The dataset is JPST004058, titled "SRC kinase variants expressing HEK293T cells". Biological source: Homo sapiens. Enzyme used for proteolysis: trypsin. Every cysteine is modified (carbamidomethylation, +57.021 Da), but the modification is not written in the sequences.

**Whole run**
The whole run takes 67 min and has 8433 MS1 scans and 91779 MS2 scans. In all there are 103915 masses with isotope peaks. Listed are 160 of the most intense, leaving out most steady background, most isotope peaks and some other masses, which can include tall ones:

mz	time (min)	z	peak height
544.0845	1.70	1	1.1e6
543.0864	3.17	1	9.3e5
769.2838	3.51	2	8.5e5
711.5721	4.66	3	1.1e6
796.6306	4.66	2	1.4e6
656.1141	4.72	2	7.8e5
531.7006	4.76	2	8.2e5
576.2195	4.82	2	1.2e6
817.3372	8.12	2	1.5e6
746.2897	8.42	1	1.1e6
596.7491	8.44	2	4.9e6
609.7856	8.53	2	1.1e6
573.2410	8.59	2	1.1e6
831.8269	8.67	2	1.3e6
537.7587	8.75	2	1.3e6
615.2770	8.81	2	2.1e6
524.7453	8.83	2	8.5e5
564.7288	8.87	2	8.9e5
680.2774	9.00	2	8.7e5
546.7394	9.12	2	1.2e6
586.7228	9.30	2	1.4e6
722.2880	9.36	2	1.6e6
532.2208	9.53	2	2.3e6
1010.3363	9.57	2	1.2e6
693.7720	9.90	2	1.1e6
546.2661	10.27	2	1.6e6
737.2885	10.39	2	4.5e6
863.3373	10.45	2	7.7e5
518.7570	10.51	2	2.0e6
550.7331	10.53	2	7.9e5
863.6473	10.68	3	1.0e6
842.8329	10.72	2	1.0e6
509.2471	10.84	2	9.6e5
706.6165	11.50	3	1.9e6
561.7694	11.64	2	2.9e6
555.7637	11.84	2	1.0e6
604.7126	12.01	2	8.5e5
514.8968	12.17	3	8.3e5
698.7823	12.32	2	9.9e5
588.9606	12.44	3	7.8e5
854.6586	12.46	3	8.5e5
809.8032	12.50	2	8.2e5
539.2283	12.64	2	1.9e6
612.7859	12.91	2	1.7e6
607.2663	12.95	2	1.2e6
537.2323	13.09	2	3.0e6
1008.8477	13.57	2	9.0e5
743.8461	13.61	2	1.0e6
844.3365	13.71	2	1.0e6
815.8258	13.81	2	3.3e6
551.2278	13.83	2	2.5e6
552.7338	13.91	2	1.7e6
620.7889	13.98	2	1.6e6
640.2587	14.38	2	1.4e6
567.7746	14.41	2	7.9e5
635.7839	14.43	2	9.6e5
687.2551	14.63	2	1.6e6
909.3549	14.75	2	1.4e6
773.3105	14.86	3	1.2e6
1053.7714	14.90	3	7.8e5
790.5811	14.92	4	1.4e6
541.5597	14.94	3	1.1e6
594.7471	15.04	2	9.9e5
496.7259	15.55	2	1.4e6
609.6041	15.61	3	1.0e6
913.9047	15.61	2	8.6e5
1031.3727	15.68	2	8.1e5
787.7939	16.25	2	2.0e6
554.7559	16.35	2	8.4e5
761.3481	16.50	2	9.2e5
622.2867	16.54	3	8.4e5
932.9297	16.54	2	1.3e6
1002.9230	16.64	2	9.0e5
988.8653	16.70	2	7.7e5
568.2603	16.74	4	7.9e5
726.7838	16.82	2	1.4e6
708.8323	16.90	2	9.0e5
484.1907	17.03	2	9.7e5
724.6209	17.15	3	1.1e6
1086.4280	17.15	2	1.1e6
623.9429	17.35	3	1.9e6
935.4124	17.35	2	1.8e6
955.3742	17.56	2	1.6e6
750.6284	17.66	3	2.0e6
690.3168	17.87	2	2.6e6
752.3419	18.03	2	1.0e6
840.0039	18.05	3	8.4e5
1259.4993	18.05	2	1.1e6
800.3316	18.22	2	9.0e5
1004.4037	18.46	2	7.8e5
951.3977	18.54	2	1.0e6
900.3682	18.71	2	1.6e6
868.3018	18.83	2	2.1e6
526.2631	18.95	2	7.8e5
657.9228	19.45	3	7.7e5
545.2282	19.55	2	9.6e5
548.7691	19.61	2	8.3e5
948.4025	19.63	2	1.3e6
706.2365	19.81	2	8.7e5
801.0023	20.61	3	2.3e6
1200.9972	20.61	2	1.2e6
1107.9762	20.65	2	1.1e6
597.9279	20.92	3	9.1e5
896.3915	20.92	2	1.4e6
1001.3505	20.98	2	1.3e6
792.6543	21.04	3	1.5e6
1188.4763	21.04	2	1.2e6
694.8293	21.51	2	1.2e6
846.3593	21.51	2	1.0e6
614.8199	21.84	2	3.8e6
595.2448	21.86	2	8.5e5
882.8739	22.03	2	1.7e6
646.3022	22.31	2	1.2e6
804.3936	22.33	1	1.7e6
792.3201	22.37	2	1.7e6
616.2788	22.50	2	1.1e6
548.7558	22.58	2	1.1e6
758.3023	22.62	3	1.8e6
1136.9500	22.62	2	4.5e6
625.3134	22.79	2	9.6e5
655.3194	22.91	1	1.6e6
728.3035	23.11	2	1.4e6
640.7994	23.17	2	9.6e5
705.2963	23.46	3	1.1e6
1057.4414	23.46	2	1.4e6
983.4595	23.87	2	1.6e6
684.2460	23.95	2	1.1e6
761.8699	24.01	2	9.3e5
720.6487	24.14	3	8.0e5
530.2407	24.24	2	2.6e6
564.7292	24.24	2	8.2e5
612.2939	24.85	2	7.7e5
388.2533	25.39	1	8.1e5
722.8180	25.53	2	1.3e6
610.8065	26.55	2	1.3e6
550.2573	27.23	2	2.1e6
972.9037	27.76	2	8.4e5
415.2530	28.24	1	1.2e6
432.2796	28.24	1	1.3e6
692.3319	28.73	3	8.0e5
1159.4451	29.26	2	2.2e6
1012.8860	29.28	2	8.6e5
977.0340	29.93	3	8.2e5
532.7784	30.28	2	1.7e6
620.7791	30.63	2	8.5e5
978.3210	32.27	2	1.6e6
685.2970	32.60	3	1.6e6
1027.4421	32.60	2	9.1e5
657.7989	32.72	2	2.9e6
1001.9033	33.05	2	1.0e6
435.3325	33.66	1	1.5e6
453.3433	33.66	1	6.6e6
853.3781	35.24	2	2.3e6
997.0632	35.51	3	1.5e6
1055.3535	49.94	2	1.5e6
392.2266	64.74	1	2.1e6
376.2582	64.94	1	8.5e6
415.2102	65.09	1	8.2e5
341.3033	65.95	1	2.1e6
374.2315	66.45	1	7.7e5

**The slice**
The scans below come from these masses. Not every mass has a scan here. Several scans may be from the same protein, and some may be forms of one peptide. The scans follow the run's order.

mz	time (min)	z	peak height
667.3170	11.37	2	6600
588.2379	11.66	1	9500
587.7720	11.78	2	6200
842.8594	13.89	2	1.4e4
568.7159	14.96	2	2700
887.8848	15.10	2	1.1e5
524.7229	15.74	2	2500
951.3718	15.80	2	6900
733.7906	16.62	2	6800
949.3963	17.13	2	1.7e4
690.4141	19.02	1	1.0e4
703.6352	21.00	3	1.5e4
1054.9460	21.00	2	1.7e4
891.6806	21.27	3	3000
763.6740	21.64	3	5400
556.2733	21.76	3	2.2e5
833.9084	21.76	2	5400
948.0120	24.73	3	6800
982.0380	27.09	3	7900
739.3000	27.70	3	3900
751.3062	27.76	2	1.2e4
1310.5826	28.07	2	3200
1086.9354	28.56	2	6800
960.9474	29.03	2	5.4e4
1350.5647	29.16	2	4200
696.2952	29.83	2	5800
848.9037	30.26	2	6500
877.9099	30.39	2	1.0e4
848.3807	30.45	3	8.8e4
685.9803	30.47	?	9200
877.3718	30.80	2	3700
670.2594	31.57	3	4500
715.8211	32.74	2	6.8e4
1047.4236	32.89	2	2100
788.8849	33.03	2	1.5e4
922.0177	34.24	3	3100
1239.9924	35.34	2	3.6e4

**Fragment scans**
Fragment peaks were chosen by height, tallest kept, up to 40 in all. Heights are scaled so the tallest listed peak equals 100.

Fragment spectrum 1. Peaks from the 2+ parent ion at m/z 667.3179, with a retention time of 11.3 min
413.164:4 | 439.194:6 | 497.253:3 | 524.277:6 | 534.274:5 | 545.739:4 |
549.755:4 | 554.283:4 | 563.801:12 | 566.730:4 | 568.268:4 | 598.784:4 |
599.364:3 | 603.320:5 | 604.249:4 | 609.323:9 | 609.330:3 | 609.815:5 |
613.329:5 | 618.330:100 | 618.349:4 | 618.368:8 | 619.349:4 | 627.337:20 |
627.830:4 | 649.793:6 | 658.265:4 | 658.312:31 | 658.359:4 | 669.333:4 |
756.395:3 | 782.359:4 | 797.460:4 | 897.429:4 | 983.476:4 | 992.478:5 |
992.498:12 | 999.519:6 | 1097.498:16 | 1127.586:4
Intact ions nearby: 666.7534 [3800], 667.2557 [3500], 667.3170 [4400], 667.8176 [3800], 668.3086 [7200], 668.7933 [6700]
What each peak is:
782.359 y6
1097.498 y9
598.784 y10 2+
439.194 b4
545.739 b9 2+
797.460 y7-H3PO4
999.519 y9-H3PO4
534.274 b5-H2O
992.498 b9-H3PO4
618.330 prec-H3PO4 2+
658.312 prec-H2O 2+
Assignment: HVDSLSQRS[Phospho]PK [likely, 80%]; HVDSLS[Phospho]QRSPK [long shot, 20%]
Source protein: Septin-9 (SEPTIN9, Q9UHD8)

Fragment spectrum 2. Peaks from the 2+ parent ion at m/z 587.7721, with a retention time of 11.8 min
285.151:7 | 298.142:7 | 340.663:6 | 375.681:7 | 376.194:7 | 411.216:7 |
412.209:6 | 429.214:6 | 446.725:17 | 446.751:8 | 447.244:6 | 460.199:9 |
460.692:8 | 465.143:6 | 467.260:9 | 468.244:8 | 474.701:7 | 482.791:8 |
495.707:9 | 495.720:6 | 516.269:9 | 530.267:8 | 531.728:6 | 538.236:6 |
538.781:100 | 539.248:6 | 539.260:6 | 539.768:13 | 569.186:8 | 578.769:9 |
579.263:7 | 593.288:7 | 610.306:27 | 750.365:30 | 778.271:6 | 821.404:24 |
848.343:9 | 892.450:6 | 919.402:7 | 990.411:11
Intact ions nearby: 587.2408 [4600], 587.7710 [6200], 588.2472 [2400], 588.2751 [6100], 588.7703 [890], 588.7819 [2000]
What each peak is:
376.194 y4
610.306 y6
848.343 y8
460.199 y9 2+
990.411 y10
495.707 y10 2+
593.288 y6-NH3
750.365 y8-H3PO4
375.681 y8-H3PO4 2+
821.404 y9-H3PO4
892.450 y10-H3PO4
446.725 y10-H3PO4 2+
467.260 b6-H3PO4
538.781 prec-H3PO4 2+
578.769 prec-H2O 2+
579.263 prec-NH3 2+
Assignment: LAAAAS[Phospho]PHSGGR [very likely, 90%]
Source protein: Pericentrin (PCNT, O95613)

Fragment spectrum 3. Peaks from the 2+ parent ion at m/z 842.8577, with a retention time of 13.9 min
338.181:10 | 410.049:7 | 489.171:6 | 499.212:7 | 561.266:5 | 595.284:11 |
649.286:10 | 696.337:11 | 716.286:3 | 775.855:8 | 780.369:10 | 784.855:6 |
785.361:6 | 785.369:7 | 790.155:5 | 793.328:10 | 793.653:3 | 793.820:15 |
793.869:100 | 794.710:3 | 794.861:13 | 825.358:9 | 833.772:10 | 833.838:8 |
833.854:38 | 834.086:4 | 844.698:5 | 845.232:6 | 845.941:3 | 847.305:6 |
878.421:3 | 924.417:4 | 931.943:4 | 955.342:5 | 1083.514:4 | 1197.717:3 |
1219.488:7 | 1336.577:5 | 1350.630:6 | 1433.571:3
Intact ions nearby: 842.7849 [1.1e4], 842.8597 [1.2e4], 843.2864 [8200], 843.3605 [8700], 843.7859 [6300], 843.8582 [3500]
What each peak is:
716.286 y6
1219.488 y11
793.328 y14 2+
338.181 b3
595.284 b5
696.337 b6
1433.571 b13-H2O
793.869 prec-H3PO4 2+
833.854 prec-H2O 2+
Assignment: VHTQETSEGLDS[Phospho]SSK [long shot, 35%]; VHTQETSEGLDSSS[Phospho]K [long shot, 25%]; VHTQETSEGLDSS[Phospho]SK [long shot, 20%]; VHTQETS[Phospho]EGLDSSSK [long shot, 10%]
Source protein: Glutathione S-transferase C-terminal domain-containing protein (GSTCD, Q8NEC7)

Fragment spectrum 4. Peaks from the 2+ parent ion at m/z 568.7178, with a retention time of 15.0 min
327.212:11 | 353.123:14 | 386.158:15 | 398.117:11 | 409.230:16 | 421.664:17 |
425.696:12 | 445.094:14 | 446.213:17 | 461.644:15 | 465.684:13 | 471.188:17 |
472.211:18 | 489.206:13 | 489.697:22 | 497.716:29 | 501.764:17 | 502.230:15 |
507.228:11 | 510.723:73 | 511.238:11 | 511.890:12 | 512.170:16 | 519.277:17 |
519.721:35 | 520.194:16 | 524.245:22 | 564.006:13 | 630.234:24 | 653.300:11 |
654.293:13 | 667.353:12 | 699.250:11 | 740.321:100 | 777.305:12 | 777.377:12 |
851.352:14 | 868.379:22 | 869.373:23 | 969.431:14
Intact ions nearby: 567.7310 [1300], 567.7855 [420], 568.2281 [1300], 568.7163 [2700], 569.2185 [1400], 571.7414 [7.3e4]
What each peak is:
524.245 y4
740.321 y6
868.379 y7
969.431 y8
851.352 y7-NH3
630.234 b6-H3PO4
777.305 b7-H3PO4
Assignment: S[Phospho]TQSEDFSR [very likely, 95%]; ST[Phospho]QSEDFSR [long shot, 5%]
Source protein: Ras GTPase-activating protein nGAP (RASAL2, Q9UJF2)

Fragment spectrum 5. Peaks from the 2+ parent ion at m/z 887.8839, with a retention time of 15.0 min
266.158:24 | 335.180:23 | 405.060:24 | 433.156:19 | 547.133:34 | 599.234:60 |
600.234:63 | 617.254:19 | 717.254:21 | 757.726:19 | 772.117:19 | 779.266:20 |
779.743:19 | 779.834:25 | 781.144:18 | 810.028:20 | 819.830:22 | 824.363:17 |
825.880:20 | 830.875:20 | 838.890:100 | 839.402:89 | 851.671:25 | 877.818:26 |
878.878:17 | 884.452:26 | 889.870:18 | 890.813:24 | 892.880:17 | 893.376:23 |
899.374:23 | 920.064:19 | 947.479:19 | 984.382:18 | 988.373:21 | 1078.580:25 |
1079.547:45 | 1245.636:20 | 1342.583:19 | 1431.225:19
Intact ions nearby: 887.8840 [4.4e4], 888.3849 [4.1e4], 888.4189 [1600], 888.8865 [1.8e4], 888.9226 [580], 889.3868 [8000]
What each peak is:
884.452 y8
1342.583 y12
266.158 b2
433.156 b3
988.373 b8
335.180 b3-H3PO4
599.234 b5-H3PO4
838.890 prec-H3PO4 2+
878.878 prec-H2O 2+
Assignment: KHS[Phospho]PS[Phospho]PPPPTPTESR [likely, 65%]; KHS[Phospho]PSPPPPTPTES[Phospho]R [long shot, 10%]; KHS[Phospho]PSPPPPT[Phospho]PTESR [long shot, 5%]; KHS[Phospho]PSPPPPTPT[Phospho]ESR [long shot, 5%]
Source protein: SWI/SNF complex subunit SMARCC1 (SMARCC1, Q92922)

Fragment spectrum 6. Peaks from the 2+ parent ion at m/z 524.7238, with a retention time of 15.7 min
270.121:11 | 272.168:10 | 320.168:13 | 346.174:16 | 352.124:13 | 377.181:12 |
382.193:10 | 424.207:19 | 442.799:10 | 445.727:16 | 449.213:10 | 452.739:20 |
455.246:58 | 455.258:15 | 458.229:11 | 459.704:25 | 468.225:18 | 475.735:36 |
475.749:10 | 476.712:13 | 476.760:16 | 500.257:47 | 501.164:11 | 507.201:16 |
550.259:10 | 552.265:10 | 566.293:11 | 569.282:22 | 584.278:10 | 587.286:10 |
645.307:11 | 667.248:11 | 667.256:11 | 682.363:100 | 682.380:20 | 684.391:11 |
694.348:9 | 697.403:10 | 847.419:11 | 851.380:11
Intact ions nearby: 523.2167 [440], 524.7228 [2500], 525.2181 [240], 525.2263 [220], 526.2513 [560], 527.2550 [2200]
What each peak is:
500.257 y4
667.256 y5
382.193 b3
569.282 y5-H3PO4
682.363 y6-H3PO4
475.735 prec-H3PO4 2+
Assignment: MHIS[Phospho]PNNR [very likely, 90%]
Source protein: LIM domain kinase 2 (LIMK2, P53671)

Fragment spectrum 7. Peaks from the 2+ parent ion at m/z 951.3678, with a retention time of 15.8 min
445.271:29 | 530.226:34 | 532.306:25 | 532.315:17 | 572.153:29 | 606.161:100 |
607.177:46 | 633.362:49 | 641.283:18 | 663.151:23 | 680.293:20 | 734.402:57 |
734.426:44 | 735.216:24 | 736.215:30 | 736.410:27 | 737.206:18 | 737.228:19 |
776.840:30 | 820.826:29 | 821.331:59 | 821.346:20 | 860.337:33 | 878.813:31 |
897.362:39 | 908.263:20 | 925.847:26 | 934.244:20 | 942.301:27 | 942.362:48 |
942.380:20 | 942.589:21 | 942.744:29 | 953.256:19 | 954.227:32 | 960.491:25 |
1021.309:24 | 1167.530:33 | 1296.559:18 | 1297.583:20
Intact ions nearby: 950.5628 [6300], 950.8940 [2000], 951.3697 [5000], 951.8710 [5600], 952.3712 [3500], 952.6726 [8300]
What each peak is:
445.271 y4
532.306 y5
633.362 y6
734.402 y7
1167.530 y11
1296.559 y12
820.826 y14 2+
606.161 b4
934.244 b7-H2O
942.362 prec-H2O 2+
Assignment: TCTY[Phospho]EGCSETTSQVAK [very likely, 90%]
Source protein: Regulatory factor X-associated protein (RFXAP, O00287)

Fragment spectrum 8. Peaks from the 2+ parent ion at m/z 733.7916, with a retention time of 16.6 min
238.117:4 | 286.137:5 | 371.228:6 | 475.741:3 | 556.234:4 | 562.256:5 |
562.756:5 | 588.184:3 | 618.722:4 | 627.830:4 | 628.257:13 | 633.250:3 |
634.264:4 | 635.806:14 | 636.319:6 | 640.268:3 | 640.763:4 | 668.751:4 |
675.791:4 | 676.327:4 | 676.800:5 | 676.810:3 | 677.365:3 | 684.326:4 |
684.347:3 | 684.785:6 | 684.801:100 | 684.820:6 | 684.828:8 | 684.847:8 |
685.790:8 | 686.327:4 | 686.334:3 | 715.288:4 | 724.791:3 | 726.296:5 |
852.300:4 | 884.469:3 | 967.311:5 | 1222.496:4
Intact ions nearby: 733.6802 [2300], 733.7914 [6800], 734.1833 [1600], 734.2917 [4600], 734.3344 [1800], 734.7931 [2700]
What each peak is:
556.234 y4
967.311 y7
371.228 b3
628.257 y10-H3PO4 2+
1222.496 b10-H3PO4
684.801 prec-H3PO4 2+
724.791 prec-H2O 2+
Assignment: IKEES[Phospho]EDS[Phospho]LEK [near certain, 99%]
Source protein: Teashirt homolog 1 (TSHZ1, Q6ZSZ6)

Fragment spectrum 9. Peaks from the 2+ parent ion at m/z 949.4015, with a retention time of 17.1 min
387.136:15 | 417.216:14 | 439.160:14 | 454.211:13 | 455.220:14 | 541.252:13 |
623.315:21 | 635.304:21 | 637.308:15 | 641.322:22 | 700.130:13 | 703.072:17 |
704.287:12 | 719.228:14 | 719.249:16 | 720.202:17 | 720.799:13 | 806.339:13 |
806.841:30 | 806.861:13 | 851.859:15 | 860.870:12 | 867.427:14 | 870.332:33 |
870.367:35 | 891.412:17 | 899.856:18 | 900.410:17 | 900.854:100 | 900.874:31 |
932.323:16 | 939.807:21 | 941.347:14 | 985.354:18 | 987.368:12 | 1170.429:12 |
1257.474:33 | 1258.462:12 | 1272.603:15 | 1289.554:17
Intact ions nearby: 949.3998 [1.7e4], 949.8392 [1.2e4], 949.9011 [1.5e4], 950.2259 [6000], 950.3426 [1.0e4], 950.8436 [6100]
What each peak is:
439.160 y3
870.332 y8
985.354 y9
1170.429 y11
1257.474 y12
806.339 y16 2+
870.367 y18 2+
455.220 b6
641.322 b8
623.315 b8-H2O
900.410 prec-H3PO4 2+
Assignment: SAGAPASVSGQDADGSTS[Phospho]PR [toss-up, 60%]; SAGAPASVSGQDADGS[Phospho]TSPR [long shot, 20%]; SAGAPASVSGQDADGST[Phospho]SPR [long shot, 5%]
Source protein: Megakaryocyte-associated tyrosine-protein kinase (MATK, P42679)

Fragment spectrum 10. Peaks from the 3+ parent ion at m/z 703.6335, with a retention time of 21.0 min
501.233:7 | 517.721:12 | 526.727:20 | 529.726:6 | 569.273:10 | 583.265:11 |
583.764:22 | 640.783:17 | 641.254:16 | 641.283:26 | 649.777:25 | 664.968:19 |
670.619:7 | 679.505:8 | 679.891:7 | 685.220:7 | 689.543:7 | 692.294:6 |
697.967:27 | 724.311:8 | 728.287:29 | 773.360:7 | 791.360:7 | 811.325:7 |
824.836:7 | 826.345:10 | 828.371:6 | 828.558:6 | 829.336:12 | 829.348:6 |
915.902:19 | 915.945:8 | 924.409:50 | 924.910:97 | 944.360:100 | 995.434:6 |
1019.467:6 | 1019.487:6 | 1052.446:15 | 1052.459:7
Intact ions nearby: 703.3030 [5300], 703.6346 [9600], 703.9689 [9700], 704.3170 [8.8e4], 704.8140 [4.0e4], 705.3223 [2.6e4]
What each peak is:
641.254 y5
728.287 y6
829.336 y7
944.360 y8
649.777 y12 2+
826.345 y15 2+
924.409 y17 2+
724.311 b6
995.434 b9
1052.446 b10
526.727 b10 2+
583.265 b11 2+
640.783 b12 2+
915.902 y17-NH3 2+
517.721 b10-H2O 2+
697.967 prec-NH3 3+
641.283 b12 2+ isotope
924.910 y17 2+ isotope
Assignment: TCPVHESPSGIDTSETS[Phospho]PK [very likely, 85%]; TCPVHESPSGIDTSET[Phospho]SPK [long shot, 10%]
Source protein: GON-4-like protein (GON4L, Q3T8J9)

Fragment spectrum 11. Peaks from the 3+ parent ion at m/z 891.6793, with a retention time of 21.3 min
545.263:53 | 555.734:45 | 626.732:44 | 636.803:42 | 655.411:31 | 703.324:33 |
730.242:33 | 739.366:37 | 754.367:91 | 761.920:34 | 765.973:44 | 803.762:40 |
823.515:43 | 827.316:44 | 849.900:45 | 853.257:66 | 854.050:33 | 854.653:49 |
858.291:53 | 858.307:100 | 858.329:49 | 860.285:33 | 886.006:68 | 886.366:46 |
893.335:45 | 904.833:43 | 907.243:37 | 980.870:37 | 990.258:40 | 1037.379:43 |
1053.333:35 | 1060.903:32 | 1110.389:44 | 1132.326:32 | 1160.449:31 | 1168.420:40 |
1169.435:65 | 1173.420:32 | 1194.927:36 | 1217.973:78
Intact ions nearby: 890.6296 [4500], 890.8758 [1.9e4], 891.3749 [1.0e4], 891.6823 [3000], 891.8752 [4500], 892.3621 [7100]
What each peak is:
545.263 y5
1168.420 y19 2+
1217.973 y20 2+
827.316 y14-NH3 2+
886.006 prec-NH3 3+
Assignment: THVESCCEETY[Phospho]ETLDHGSEPGR [toss-up, 50%]; something else [toss-up, 50%]
Source protein: Protein PRR14L (PRR14L, Q5THK1), if the peptide is right

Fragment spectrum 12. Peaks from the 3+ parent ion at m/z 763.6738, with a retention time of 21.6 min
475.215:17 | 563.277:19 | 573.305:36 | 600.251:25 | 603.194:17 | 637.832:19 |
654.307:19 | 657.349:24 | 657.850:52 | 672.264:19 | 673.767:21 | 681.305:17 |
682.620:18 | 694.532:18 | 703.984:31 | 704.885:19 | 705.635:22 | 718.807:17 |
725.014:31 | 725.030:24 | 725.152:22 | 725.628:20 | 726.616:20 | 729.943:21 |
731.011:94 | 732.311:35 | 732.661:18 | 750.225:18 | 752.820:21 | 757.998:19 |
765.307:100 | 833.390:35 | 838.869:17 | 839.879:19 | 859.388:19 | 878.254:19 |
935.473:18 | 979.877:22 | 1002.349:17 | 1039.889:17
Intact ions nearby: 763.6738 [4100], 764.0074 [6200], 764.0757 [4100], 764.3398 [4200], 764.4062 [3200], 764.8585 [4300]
What each peak is:
573.305 y5
935.473 y8
657.349 y12 2+
731.011 prec-H3PO4 3+
757.998 prec-NH3 3+
Assignment: AERTS[Phospho]PSS[Phospho]PAPLPHQEATPR [long shot, 30%]; AERTSPS[Phospho]S[Phospho]PAPLPHQEATPR [long shot, 10%]; AERTS[Phospho]PS[Phospho]SPAPLPHQEATPR [long shot, 10%]; something else [toss-up, 50%]
Source protein: Anion exchange protein 2 (SLC4A2, P04920), if the peptide is right

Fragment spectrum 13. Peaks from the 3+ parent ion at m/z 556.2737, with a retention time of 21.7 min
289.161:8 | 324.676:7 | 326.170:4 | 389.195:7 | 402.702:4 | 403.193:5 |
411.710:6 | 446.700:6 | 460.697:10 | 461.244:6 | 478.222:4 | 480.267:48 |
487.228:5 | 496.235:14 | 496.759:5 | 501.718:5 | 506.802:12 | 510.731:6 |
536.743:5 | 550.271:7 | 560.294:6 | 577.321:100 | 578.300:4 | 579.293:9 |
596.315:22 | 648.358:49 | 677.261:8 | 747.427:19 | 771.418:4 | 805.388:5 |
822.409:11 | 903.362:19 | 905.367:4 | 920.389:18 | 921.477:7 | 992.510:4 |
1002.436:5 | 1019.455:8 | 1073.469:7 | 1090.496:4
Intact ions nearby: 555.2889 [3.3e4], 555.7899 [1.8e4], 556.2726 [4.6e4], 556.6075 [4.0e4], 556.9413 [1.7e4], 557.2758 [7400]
What each peak is:
480.267 y4
577.321 y5
289.161 y5 2+
648.358 y6
747.427 y7
920.389 b7
460.697 b7 2+
1019.455 b8
1090.496 b9
560.294 y5-NH3
596.315 b5-H3PO4
677.261 b5-NH3
822.409 b7-H3PO4
903.362 b7-NH3
411.710 b7-H3PO4 2+
921.477 b8-H3PO4
1002.436 b8-NH3
461.244 b8-H3PO4 2+
501.718 b8-NH3 2+
992.510 b9-H3PO4
1073.469 b9-NH3
496.759 b9-H3PO4 2+
536.743 b9-H2O 2+
550.271 prec-H2O 3+
326.170 PEV internal
Assignment: QERLS[Phospho]PEVAPPAHR [very likely, 90%]
Source protein: Smad nuclear-interacting protein 1 (SNIP1, Q8TAD8)

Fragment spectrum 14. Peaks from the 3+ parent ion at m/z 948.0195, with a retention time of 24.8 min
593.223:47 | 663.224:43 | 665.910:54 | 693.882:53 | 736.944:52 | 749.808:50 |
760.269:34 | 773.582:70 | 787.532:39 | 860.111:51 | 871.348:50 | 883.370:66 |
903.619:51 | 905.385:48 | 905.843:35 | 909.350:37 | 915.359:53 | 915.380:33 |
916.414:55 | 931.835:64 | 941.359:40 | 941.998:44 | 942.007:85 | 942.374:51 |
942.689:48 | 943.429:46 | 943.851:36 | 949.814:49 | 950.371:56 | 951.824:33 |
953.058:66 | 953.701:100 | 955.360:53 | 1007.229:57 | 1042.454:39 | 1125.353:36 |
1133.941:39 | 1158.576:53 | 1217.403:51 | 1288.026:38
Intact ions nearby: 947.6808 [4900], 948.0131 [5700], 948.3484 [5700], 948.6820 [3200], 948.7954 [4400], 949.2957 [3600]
What each peak is: none
Assignment: not identified

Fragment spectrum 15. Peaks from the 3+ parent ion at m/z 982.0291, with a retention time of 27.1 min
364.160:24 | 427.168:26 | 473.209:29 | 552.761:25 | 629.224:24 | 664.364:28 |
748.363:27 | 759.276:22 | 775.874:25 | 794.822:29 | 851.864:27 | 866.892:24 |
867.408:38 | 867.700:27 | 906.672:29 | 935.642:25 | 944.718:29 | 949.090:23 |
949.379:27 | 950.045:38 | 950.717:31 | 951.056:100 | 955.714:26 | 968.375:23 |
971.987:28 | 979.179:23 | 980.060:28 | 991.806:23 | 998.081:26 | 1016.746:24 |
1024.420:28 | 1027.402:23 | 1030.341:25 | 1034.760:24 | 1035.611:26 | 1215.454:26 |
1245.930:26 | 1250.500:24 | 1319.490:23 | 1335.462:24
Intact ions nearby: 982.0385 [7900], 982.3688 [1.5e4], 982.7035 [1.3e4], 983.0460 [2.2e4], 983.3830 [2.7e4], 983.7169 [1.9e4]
What each peak is:
364.160 y5 2+
949.379 prec-H3PO4 3+
Assignment: VEENPDADSDFDAKS[Phospho]SADDEIEET[Phospho]R [long shot, 15%]; VEENPDADSDFDAKSS[Phospho]ADDEIEET[Phospho]R [long shot, 15%]; VEENPDADS[Phospho]DFDAKSSADDEIEET[Phospho]R [long shot, 15%]; VEENPDADSDFDAKS[Phospho]S[Phospho]ADDEIEETR [long shot, 5%]; something else [toss-up, 50%]
Source protein: Nuclear speckle splicing regulatory protein 1 (NSRP1, Q9H0G5), if the peptide is right

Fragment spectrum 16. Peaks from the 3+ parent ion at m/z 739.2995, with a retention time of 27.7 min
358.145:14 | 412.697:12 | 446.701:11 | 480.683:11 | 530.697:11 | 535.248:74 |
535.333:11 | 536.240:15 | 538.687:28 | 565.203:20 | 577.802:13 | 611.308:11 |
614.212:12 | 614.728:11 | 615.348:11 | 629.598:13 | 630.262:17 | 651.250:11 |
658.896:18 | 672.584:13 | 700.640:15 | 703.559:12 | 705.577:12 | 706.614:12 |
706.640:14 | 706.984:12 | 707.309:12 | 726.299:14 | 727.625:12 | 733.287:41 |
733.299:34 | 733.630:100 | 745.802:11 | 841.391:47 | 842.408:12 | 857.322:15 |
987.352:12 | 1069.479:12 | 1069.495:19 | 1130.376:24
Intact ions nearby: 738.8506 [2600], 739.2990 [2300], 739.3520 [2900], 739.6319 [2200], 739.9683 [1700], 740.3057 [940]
What each peak is:
611.308 y5
841.391 y7
1069.479 y9
535.248 y9 2+
538.687 b9 2+
857.322 y15-H2O 2+
1130.376 b10-NH3
565.203 b10-H2O 2+
614.212 b11-NH3 2+
706.640 prec-H3PO4 3+
733.299 prec-H2O 3+
733.630 prec-NH3 3+
358.145 PME internal
Assignment: QNLEGDHS[Phospho]DAPMETETSFK [toss-up, 60%]; something else [toss-up, 40%]
Source protein: Heat shock 70 kDa protein 4L (HSPA4L, O95757), if the peptide is right

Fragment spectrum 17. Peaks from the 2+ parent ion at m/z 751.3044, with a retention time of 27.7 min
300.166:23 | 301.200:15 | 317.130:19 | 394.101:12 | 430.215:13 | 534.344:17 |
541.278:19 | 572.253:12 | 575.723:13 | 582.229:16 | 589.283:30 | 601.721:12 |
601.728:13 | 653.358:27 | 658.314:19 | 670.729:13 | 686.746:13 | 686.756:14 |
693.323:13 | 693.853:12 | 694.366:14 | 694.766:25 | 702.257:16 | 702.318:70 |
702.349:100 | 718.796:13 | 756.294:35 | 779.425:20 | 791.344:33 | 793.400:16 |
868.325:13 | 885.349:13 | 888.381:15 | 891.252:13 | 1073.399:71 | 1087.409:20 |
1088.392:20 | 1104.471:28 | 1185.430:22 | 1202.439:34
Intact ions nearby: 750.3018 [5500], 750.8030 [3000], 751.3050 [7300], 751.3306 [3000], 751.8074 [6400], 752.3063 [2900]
What each peak is:
582.229 y6
756.294 y8
885.349 y9
1073.399 y11
1202.439 y12
601.721 y12 2+
694.766 y13 2+
300.166 b2
658.314 y8-H3PO4
1104.471 y12-H3PO4
1185.430 y12-NH3
702.318 prec-H3PO4 2+
Assignment: IWEGMESSGGS[Phospho]PGK [very likely, 90%]
Source protein: Pleckstrin homology domain-containing family G member 3 (PLEKHG3, A1L390)

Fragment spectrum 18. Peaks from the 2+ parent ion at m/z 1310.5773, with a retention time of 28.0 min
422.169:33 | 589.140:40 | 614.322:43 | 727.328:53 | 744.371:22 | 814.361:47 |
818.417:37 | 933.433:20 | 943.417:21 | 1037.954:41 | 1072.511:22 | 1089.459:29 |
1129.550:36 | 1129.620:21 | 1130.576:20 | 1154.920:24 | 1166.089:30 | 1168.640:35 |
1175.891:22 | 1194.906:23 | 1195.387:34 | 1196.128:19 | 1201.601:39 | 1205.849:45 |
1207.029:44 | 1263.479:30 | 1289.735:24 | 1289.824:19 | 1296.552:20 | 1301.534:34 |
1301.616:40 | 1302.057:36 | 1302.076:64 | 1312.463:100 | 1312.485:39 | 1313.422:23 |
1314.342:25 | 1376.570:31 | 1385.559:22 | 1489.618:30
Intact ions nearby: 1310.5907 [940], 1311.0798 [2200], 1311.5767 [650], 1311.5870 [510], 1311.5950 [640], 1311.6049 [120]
What each peak is:
818.417 y7
933.433 y8
1129.550 y10
1089.459 b10
727.328 b7-NH3
814.361 b8-NH3
943.417 b9-NH3
1302.076 prec-NH3 2+
Assignment: QSATNLESEEDSEAPVDSTLNNNR [toss-up, 60%]; something else [toss-up, 40%]
Source protein: Glutamine and serine-rich protein 1 (QSER1, Q2KHR3), if the peptide is right

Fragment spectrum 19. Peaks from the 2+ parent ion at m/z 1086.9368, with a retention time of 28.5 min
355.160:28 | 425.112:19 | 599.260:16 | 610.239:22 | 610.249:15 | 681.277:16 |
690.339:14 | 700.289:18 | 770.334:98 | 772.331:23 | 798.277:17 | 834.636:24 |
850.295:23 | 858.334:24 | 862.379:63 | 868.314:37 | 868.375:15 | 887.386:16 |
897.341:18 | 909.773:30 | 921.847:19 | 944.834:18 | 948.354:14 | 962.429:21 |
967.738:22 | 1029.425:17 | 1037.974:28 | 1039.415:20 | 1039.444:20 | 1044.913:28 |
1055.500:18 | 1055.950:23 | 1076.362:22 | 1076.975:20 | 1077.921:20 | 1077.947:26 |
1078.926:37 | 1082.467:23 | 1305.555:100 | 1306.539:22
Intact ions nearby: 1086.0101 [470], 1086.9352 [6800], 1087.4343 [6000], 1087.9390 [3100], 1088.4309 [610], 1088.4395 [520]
What each peak is:
862.379 y8
1305.555 y12
425.112 b3
868.314 b8
770.334 b8-H3PO4
850.295 b8-H2O
1077.921 prec-H2O 2+
Assignment: S[Phospho]QEATEAAPSCVGDMADTPR [toss-up, 45%]; SQEAT[Phospho]EAAPSCVGDMADTPR [long shot, 15%]; something else [toss-up, 40%]
Source protein: Septin-9 (SEPTIN9, Q9UHD8), if the peptide is right

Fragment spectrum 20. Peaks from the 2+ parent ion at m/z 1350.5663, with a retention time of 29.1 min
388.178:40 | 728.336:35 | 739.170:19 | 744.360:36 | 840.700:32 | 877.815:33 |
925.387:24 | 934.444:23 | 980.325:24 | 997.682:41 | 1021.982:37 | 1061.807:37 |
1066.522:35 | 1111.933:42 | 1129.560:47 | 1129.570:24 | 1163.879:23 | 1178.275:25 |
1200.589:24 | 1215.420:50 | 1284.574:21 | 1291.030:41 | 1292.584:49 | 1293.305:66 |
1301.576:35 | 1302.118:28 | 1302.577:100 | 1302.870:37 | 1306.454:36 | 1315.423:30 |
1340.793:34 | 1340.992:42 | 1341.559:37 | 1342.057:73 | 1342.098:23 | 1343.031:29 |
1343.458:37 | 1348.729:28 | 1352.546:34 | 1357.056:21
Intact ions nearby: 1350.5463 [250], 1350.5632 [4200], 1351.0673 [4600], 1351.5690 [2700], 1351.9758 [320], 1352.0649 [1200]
What each peak is:
1129.560 y10
1200.589 y11
388.178 b4
744.360 b7
1301.576 prec-H3PO4 2+
1341.559 prec-H2O 2+
1342.057 prec-NH3 2+
Assignment: QSATNLESEEDS[Phospho]EAPVDSTLNNNR [long shot, 35%]; QSATNLES[Phospho]EEDSEAPVDSTLNNNR [long shot, 20%]; something else [toss-up, 45%]
Source protein: Glutamine and serine-rich protein 1 (QSER1, Q2KHR3), if the peptide is right

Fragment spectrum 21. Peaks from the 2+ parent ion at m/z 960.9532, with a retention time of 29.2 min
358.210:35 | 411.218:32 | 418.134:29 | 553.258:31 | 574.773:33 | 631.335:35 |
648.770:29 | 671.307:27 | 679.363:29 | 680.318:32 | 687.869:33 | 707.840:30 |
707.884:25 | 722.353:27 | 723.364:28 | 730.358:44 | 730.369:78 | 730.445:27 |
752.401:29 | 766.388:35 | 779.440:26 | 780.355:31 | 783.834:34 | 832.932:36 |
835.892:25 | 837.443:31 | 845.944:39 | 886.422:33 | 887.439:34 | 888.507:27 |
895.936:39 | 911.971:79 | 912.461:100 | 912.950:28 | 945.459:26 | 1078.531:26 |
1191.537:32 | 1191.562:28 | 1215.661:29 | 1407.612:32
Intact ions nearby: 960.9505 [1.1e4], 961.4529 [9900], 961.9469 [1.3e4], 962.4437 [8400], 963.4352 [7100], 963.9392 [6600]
What each peak is:
730.358 y7
945.459 y10
1407.612 y14
1191.537 b12
680.318 b14 2+
832.932 y17-H3PO4 2+
631.335 b14-H3PO4 2+
671.307 b14-H2O 2+
687.869 b15-H3PO4 2+
752.401 b16-H3PO4 2+
835.892 b17-H2O 2+
911.971 prec-H3PO4 2+
Assignment: SAVQKPPS[Phospho]TGSAPAIESVD [toss-up, 50%]; SAVQKPPSTGS[Phospho]APAIESVD [long shot, 20%]; SAVQKPPST[Phospho]GSAPAIESVD [long shot, 15%]; something else [long shot, 15%]
Source protein: Gamma-taxilin (TXLNG, Q9NUQ3)

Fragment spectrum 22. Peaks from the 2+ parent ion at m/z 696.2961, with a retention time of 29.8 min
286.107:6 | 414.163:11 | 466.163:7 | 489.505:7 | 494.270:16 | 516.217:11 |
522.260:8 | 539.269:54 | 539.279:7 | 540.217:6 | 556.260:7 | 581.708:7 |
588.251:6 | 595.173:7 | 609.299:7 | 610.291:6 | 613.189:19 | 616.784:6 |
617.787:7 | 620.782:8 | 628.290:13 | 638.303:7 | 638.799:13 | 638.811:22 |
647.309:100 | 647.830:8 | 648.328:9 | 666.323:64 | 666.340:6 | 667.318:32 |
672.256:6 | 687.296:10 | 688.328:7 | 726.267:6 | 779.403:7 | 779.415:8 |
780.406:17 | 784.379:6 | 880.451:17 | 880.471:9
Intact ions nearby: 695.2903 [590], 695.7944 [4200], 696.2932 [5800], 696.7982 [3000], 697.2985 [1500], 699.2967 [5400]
What each peak is:
494.270 y4
609.299 y5
666.323 y6
779.403 y7
880.451 y8
588.251 y10 2+
613.189 b5
726.267 b6
539.269 y10-H3PO4 2+
286.107 b3-H3PO4
414.163 b4-H3PO4
595.173 b5-H2O
628.290 b6-H3PO4
647.309 prec-H3PO4 2+
687.296 prec-H2O 2+
Assignment: TDS[Phospho]QTIGDFATR [very likely, 90%]; T[Phospho]DSQTIGDFATR [long shot, 5%]
Source protein: Isoform 2 of GRB2-associated-binding protein 1 (GAB1, Q13480-2)

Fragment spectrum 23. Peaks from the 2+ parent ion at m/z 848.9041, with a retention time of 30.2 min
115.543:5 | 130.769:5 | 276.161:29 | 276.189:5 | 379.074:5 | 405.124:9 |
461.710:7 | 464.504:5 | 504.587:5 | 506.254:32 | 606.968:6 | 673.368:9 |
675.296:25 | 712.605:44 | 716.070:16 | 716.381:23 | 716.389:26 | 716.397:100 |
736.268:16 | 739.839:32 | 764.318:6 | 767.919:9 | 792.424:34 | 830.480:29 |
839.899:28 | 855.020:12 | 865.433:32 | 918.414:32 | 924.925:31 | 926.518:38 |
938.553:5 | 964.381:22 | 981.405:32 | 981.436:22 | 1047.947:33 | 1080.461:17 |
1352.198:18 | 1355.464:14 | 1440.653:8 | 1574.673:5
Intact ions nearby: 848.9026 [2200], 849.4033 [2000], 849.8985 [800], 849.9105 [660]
What each peak is:
276.161 y2
506.254 y4
716.397 y6
926.518 y8
981.405 b8
739.839 y12-H2O 2+
964.381 b8-NH3
839.899 prec-H2O 2+
Assignment: LSQM[Oxidation]QS[Phospho]PIPLTETR [very likely, 85%]; something else [long shot, 15%]
Source protein: Cytoplasmic tRNA 2-thiolation protein 2 (CTU2, Q2VPK5)

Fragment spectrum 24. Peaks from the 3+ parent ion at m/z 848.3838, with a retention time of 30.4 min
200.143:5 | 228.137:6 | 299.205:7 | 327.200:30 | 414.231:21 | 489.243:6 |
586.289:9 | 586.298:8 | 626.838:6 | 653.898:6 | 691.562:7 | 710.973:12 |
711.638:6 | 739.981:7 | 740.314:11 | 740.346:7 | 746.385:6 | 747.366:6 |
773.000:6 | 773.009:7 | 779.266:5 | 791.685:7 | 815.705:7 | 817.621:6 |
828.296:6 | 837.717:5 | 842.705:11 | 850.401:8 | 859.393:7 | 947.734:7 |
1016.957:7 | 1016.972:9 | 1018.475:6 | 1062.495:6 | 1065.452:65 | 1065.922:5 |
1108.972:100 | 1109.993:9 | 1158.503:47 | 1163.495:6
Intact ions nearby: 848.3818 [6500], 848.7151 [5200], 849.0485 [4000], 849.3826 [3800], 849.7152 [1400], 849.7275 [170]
What each peak is:
489.243 y5
586.298 y6
1065.452 y18 2+
1108.972 y19 2+
1158.503 y20 2+
228.137 b2
327.200 b3
414.231 b4
200.143 a2
299.205 a3
842.705 prec-NH3 3+
Assignment: NLVSPAY[Phospho]CTQESREEIPGGEAR [toss-up, 60%]; something else [toss-up, 40%]
Source protein: Gamma-taxilin (TXLNG, Q9NUQ3), if the peptide is right

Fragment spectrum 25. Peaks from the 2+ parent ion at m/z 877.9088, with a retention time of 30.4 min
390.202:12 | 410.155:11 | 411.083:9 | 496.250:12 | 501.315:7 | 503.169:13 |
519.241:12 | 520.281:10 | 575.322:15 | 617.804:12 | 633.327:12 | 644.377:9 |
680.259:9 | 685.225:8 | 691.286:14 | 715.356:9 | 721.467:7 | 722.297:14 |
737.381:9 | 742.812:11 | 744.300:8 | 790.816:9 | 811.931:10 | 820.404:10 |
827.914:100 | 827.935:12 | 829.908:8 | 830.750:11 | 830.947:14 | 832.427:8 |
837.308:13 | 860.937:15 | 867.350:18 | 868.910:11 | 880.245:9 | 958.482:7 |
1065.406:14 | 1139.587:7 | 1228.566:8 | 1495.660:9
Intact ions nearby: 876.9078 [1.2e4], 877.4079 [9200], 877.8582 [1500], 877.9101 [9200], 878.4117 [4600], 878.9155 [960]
What each peak is:
390.202 y3
519.241 y4
715.356 y6-H3PO4
958.482 y8-H3PO4
868.910 prec-H2O 2+
Assignment: LLDEDLDKT[Phospho]LEENK [very likely, 90%]
Source protein: Kinesin-like protein KIF20B (KIF20B, Q96Q89)

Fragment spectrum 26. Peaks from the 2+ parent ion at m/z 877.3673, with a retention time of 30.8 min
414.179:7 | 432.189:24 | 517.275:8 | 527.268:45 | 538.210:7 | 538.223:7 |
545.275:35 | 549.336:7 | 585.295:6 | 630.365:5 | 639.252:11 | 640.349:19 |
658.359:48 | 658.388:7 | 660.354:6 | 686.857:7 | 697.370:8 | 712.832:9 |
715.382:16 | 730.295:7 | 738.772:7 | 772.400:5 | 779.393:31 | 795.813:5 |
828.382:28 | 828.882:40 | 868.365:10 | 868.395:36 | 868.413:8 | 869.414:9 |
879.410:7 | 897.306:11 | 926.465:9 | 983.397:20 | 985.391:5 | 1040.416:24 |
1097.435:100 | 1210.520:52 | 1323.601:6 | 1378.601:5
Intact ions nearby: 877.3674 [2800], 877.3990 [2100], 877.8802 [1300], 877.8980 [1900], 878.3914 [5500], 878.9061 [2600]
What each peak is:
926.465 y8
730.295 b6-H3PO4
897.306 b7-H3PO4
738.772 b12-H2O 2+
795.813 b13-NH3 2+
828.382 prec-H3PO4 2+
868.365 prec-H2O 2+
828.882 prec-H3PO4 2+ isotope
Assignment: S[Phospho]RHS[Phospho]SIS[Phospho]PSTLTLK [long shot, 25%]; S[Phospho]RHSS[Phospho]IS[Phospho]PSTLTLK [long shot, 20%]; SRHS[Phospho]S[Phospho]IS[Phospho]PSTLTLK [long shot, 5%]; something else [toss-up, 50%]
Source protein: Cyclin-dependent kinase 13 (CDK13, Q14004), if the peptide is right

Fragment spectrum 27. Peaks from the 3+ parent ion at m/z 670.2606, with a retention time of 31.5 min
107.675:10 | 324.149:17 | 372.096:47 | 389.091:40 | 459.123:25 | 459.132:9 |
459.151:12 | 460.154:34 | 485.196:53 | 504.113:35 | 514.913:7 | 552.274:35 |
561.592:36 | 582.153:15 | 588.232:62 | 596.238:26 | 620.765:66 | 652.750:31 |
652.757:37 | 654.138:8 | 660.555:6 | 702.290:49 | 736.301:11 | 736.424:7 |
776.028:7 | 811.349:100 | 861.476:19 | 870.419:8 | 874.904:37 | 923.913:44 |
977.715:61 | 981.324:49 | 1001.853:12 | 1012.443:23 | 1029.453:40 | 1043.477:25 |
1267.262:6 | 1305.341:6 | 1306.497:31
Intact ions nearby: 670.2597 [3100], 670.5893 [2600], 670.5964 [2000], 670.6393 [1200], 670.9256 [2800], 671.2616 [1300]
What each peak is:
1029.453 y8
652.757 y10 2+
702.290 y11 2+
811.349 y13 2+
459.123 b4
372.096 GY[Phospho]A internal
Assignment: SGY[Phospho]AFVDCPDEHWAM[Oxidation]K [likely, 75%]; S[Phospho]GYAFVDCPDEHWAM[Oxidation]K [long shot, 15%]
Source protein: Insulin-like growth factor 2 mRNA-binding protein 1 (IGF2BP1, Q9NZI8)

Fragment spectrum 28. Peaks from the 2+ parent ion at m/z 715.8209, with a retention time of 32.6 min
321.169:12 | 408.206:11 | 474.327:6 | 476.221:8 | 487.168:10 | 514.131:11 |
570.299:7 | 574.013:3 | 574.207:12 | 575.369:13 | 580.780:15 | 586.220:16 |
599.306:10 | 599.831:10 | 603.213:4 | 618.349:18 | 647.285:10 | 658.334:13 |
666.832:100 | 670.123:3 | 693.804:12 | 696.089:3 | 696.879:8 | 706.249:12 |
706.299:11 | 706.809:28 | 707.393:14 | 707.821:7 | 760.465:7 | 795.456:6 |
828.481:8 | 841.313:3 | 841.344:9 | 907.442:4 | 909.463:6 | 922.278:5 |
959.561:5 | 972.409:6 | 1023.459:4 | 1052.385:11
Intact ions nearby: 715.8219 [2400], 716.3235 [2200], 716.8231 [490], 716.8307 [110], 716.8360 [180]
What each peak is:
474.327 y4
575.369 y5
647.285 y11 2+
586.220 b10 2+
828.481 y8-H3PO4
487.168 b4-H2O
574.207 b5-H3PO4
972.409 b9-H3PO4
1052.385 b9-H2O
666.832 prec-H3PO4 2+
706.809 prec-H2O 2+
Assignment: HS[Phospho]SIS[Phospho]PSTLTLK [toss-up, 55%]; HSS[Phospho]IS[Phospho]PSTLTLK [long shot, 20%]; HS[Phospho]S[Phospho]ISPSTLTLK [long shot, 15%]; HS[Phospho]SISPS[Phospho]TLTLK [long shot, 5%]
Source protein: Cyclin-dependent kinase 13 (CDK13, Q14004)

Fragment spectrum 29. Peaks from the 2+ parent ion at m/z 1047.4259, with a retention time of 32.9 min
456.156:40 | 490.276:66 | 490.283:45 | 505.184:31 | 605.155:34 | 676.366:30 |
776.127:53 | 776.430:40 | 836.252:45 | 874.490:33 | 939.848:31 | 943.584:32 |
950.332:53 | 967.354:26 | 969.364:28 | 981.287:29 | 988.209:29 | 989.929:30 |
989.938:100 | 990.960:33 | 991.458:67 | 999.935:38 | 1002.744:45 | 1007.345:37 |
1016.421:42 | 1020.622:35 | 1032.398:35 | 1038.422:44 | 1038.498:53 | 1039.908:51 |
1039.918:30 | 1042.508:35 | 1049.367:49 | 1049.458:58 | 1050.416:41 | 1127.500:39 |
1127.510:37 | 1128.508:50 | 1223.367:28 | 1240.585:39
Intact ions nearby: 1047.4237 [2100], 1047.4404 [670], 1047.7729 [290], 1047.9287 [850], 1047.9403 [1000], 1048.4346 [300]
What each peak is:
776.430 y8
1127.510 y11
1240.585 y12
967.354 b8
836.252 b7-H2O
950.332 b8-NH3
1038.422 prec-H2O 2+
1128.508 y11 isotope
Assignment: SECQDM[Oxidation]SLSS[Phospho]PTSVLGGSR [long shot, 25%]; SECQDM[Oxidation]SLSSPTSVLGGS[Phospho]R [long shot, 25%]; SECQDM[Oxidation]SLS[Phospho]SPTSVLGGSR [long shot, 5%]; something else [toss-up, 45%]
Source protein: Pericentrin (PCNT, O95613), if the peptide is right

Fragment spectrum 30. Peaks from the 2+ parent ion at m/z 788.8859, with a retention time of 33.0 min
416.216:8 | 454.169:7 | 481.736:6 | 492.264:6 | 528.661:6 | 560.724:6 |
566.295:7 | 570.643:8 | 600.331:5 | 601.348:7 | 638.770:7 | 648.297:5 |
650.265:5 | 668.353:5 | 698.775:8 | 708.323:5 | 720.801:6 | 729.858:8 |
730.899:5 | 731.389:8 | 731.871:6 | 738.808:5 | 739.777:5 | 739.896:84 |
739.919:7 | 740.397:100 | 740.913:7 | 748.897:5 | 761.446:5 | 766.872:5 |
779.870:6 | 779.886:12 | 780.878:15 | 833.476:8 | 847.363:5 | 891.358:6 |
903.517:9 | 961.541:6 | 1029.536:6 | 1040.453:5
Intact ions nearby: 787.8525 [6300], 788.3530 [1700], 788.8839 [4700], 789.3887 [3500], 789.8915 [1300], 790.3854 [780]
What each peak is:
903.517 y9
454.169 b4
416.216 b9-H3PO4 2+
1040.453 b10-H2O
739.896 prec-H3PO4 2+
779.886 prec-H2O 2+
740.397 prec-H3PO4 2+ isotope
Assignment: KTGS[Phospho]YGALAEITASK [long shot, 35%]; KT[Phospho]GSYGALAEITASK [long shot, 15%]; something else [toss-up, 50%]
Source protein: Protein phosphatase 1 regulatory subunit 12A (PPP1R12A, O14974), if the peptide is right

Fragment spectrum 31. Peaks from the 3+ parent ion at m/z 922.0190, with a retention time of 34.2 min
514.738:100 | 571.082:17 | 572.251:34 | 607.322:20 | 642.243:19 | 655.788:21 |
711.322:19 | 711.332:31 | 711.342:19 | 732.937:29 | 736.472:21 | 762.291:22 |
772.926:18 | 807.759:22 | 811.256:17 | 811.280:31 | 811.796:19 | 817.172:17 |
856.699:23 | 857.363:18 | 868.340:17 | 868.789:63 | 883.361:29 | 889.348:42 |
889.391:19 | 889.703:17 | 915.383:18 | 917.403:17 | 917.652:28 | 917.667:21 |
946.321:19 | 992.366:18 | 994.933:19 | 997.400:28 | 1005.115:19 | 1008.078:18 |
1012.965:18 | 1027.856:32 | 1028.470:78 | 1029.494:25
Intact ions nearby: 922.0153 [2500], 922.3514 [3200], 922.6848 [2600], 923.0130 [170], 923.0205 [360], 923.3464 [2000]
What each peak is:
711.332 y6
1028.470 y9
514.738 y9 2+
572.251 y10 2+
607.322 b5
811.280 b13 2+
868.789 b14 2+
857.363 y7-NH3
762.291 b13-H3PO4 2+
889.348 prec-H3PO4 3+
Assignment: NLEHLS[Phospho]SFS[Phospho]SDEDDPGYSQDAYK [long shot, 10%]; NLEHLS[Phospho]SFSS[Phospho]DEDDPGYSQDAYK [long shot, 10%]; NLEHLS[Phospho]S[Phospho]FSSDEDDPGYSQDAYK [long shot, 10%]; NLEHLSS[Phospho]FSS[Phospho]DEDDPGYSQDAYK [long shot, 10%]; something else [toss-up, 60%]
Source protein: Glutamine and serine-rich protein 1 (QSER1, Q2KHR3), if the peptide is right

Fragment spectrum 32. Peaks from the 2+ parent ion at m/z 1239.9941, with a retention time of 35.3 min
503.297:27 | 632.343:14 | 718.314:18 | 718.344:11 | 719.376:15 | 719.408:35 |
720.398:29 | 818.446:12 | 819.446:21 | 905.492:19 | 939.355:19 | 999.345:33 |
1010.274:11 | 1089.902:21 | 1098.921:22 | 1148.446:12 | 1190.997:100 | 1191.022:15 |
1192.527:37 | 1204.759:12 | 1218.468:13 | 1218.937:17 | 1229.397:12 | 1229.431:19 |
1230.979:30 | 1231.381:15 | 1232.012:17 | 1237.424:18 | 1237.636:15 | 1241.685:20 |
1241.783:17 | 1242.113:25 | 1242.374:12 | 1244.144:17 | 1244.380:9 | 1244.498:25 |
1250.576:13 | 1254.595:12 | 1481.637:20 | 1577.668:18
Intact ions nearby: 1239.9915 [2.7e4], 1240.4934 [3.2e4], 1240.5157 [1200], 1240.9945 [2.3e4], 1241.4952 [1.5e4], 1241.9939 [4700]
What each peak is:
503.297 y4
632.343 y5
719.376 y6
818.446 y7
905.492 y8
1250.576 y11
939.355 y16 2+
999.345 b9
1229.397 b11
1577.668 y14-H2O
1089.902 y19-NH3 2+
1190.997 prec-H3PO4 2+
1230.979 prec-H2O 2+
Assignment: PSVFGNDS[Phospho]DDDDETSVSESLQR [toss-up, 40%]; PS[Phospho]VFGNDSDDDDETSVSESLQR [long shot, 30%]; PSVFGNDSDDDDETS[Phospho]VSESLQR [long shot, 10%]; PSVFGNDSDDDDET[Phospho]SVSESLQR [long shot, 5%]
Source protein: Nuclear speckle splicing regulatory protein 1 (NSRP1, Q9H0G5)

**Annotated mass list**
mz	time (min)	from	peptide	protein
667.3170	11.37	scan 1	HVDSLSQRS[Phospho]PK (site uncertain)	SEPTIN9
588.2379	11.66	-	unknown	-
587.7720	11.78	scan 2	LAAAAS[Phospho]PHSGGR	PCNT
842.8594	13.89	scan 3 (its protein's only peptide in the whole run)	VHTQETSEGLDS[Phospho]SSK (site uncertain)	GSTCD (rests on one peptide)
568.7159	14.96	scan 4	S[Phospho]TQSEDFSR (site uncertain)	RASAL2
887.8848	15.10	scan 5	KHS[Phospho]PS[Phospho]PPPPTPTESR (site uncertain)	SMARCC1
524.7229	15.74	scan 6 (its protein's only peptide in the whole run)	MHIS[Phospho]PNNR	LIMK2 (rests on one peptide)
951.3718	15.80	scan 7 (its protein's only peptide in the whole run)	TCTY[Phospho]EGCSETTSQVAK	RFXAP (rests on one peptide)
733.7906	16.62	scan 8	IKEES[Phospho]EDS[Phospho]LEK	TSHZ1
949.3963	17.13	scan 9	SAGAPASVSGQDADGSTS[Phospho]PR (site uncertain)	MATK
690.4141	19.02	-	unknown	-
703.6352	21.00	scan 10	TCPVHESPSGIDTSETS[Phospho]PK (site uncertain)	GON4L
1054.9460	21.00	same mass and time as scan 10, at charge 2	TCPVHESPSGIDTSETS[Phospho]PK (site uncertain)	GON4L
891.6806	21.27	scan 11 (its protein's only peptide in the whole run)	THVESCCEETY[Phospho]ETLDHGSEPGR (only a guess)	PRR14L, if the peptide is right (rests on one peptide)
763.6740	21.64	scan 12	AERTS[Phospho]PSS[Phospho]PAPLPHQEATPR (only a guess)	SLC4A2, if the peptide is right
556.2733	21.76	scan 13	QERLS[Phospho]PEVAPPAHR	SNIP1
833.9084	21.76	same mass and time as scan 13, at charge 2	QERLS[Phospho]PEVAPPAHR	SNIP1
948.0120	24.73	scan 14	unknown	-
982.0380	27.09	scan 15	VEENPDADSDFDAKS[Phospho]SADDEIEET[Phospho]R (only a guess)	NSRP1, if the peptide is right
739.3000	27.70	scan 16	QNLEGDHS[Phospho]DAPMETETSFK (uncertain)	HSPA4L, if the peptide is right
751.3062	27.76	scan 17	IWEGMESSGGS[Phospho]PGK	PLEKHG3
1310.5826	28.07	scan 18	QSATNLESEEDSEAPVDSTLNNNR (uncertain)	QSER1, if the peptide is right
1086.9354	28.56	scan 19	S[Phospho]QEATEAAPSCVGDMADTPR (only a guess)	SEPTIN9, if the peptide is right
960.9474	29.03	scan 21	SAVQKPPS[Phospho]TGSAPAIESVD (site uncertain)	TXLNG
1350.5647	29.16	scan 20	QSATNLESEEDS[Phospho]EAPVDSTLNNNR (only a guess)	QSER1, if the peptide is right
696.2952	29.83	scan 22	TDS[Phospho]QTIGDFATR (site uncertain)	GAB1
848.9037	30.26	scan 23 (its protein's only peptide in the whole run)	LSQM[Oxidation]QS[Phospho]PIPLTETR	CTU2 (rests on one peptide)
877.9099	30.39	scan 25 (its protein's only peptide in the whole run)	LLDEDLDKT[Phospho]LEENK	KIF20B (rests on one peptide)
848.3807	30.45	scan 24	NLVSPAY[Phospho]CTQESREEIPGGEAR (uncertain)	TXLNG, if the peptide is right
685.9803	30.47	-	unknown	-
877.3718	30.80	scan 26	S[Phospho]RHS[Phospho]SIS[Phospho]PSTLTLK (only a guess)	CDK13, if the peptide is right
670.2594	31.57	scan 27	SGY[Phospho]AFVDCPDEHWAM[Oxidation]K (site uncertain)	IGF2BP1
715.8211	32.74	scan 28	HS[Phospho]SIS[Phospho]PSTLTLK (site uncertain)	CDK13
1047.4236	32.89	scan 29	SECQDM[Oxidation]SLSS[Phospho]PTSVLGGSR (only a guess)	PCNT, if the peptide is right
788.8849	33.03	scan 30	KTGS[Phospho]YGALAEITASK (only a guess)	PPP1R12A, if the peptide is right
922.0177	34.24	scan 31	NLEHLS[Phospho]SFS[Phospho]SDEDDPGYSQDAYK (only a guess)	QSER1, if the peptide is right
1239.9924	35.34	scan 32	PSVFGNDS[Phospho]DDDDETSVSESLQR (site uncertain)	NSRP1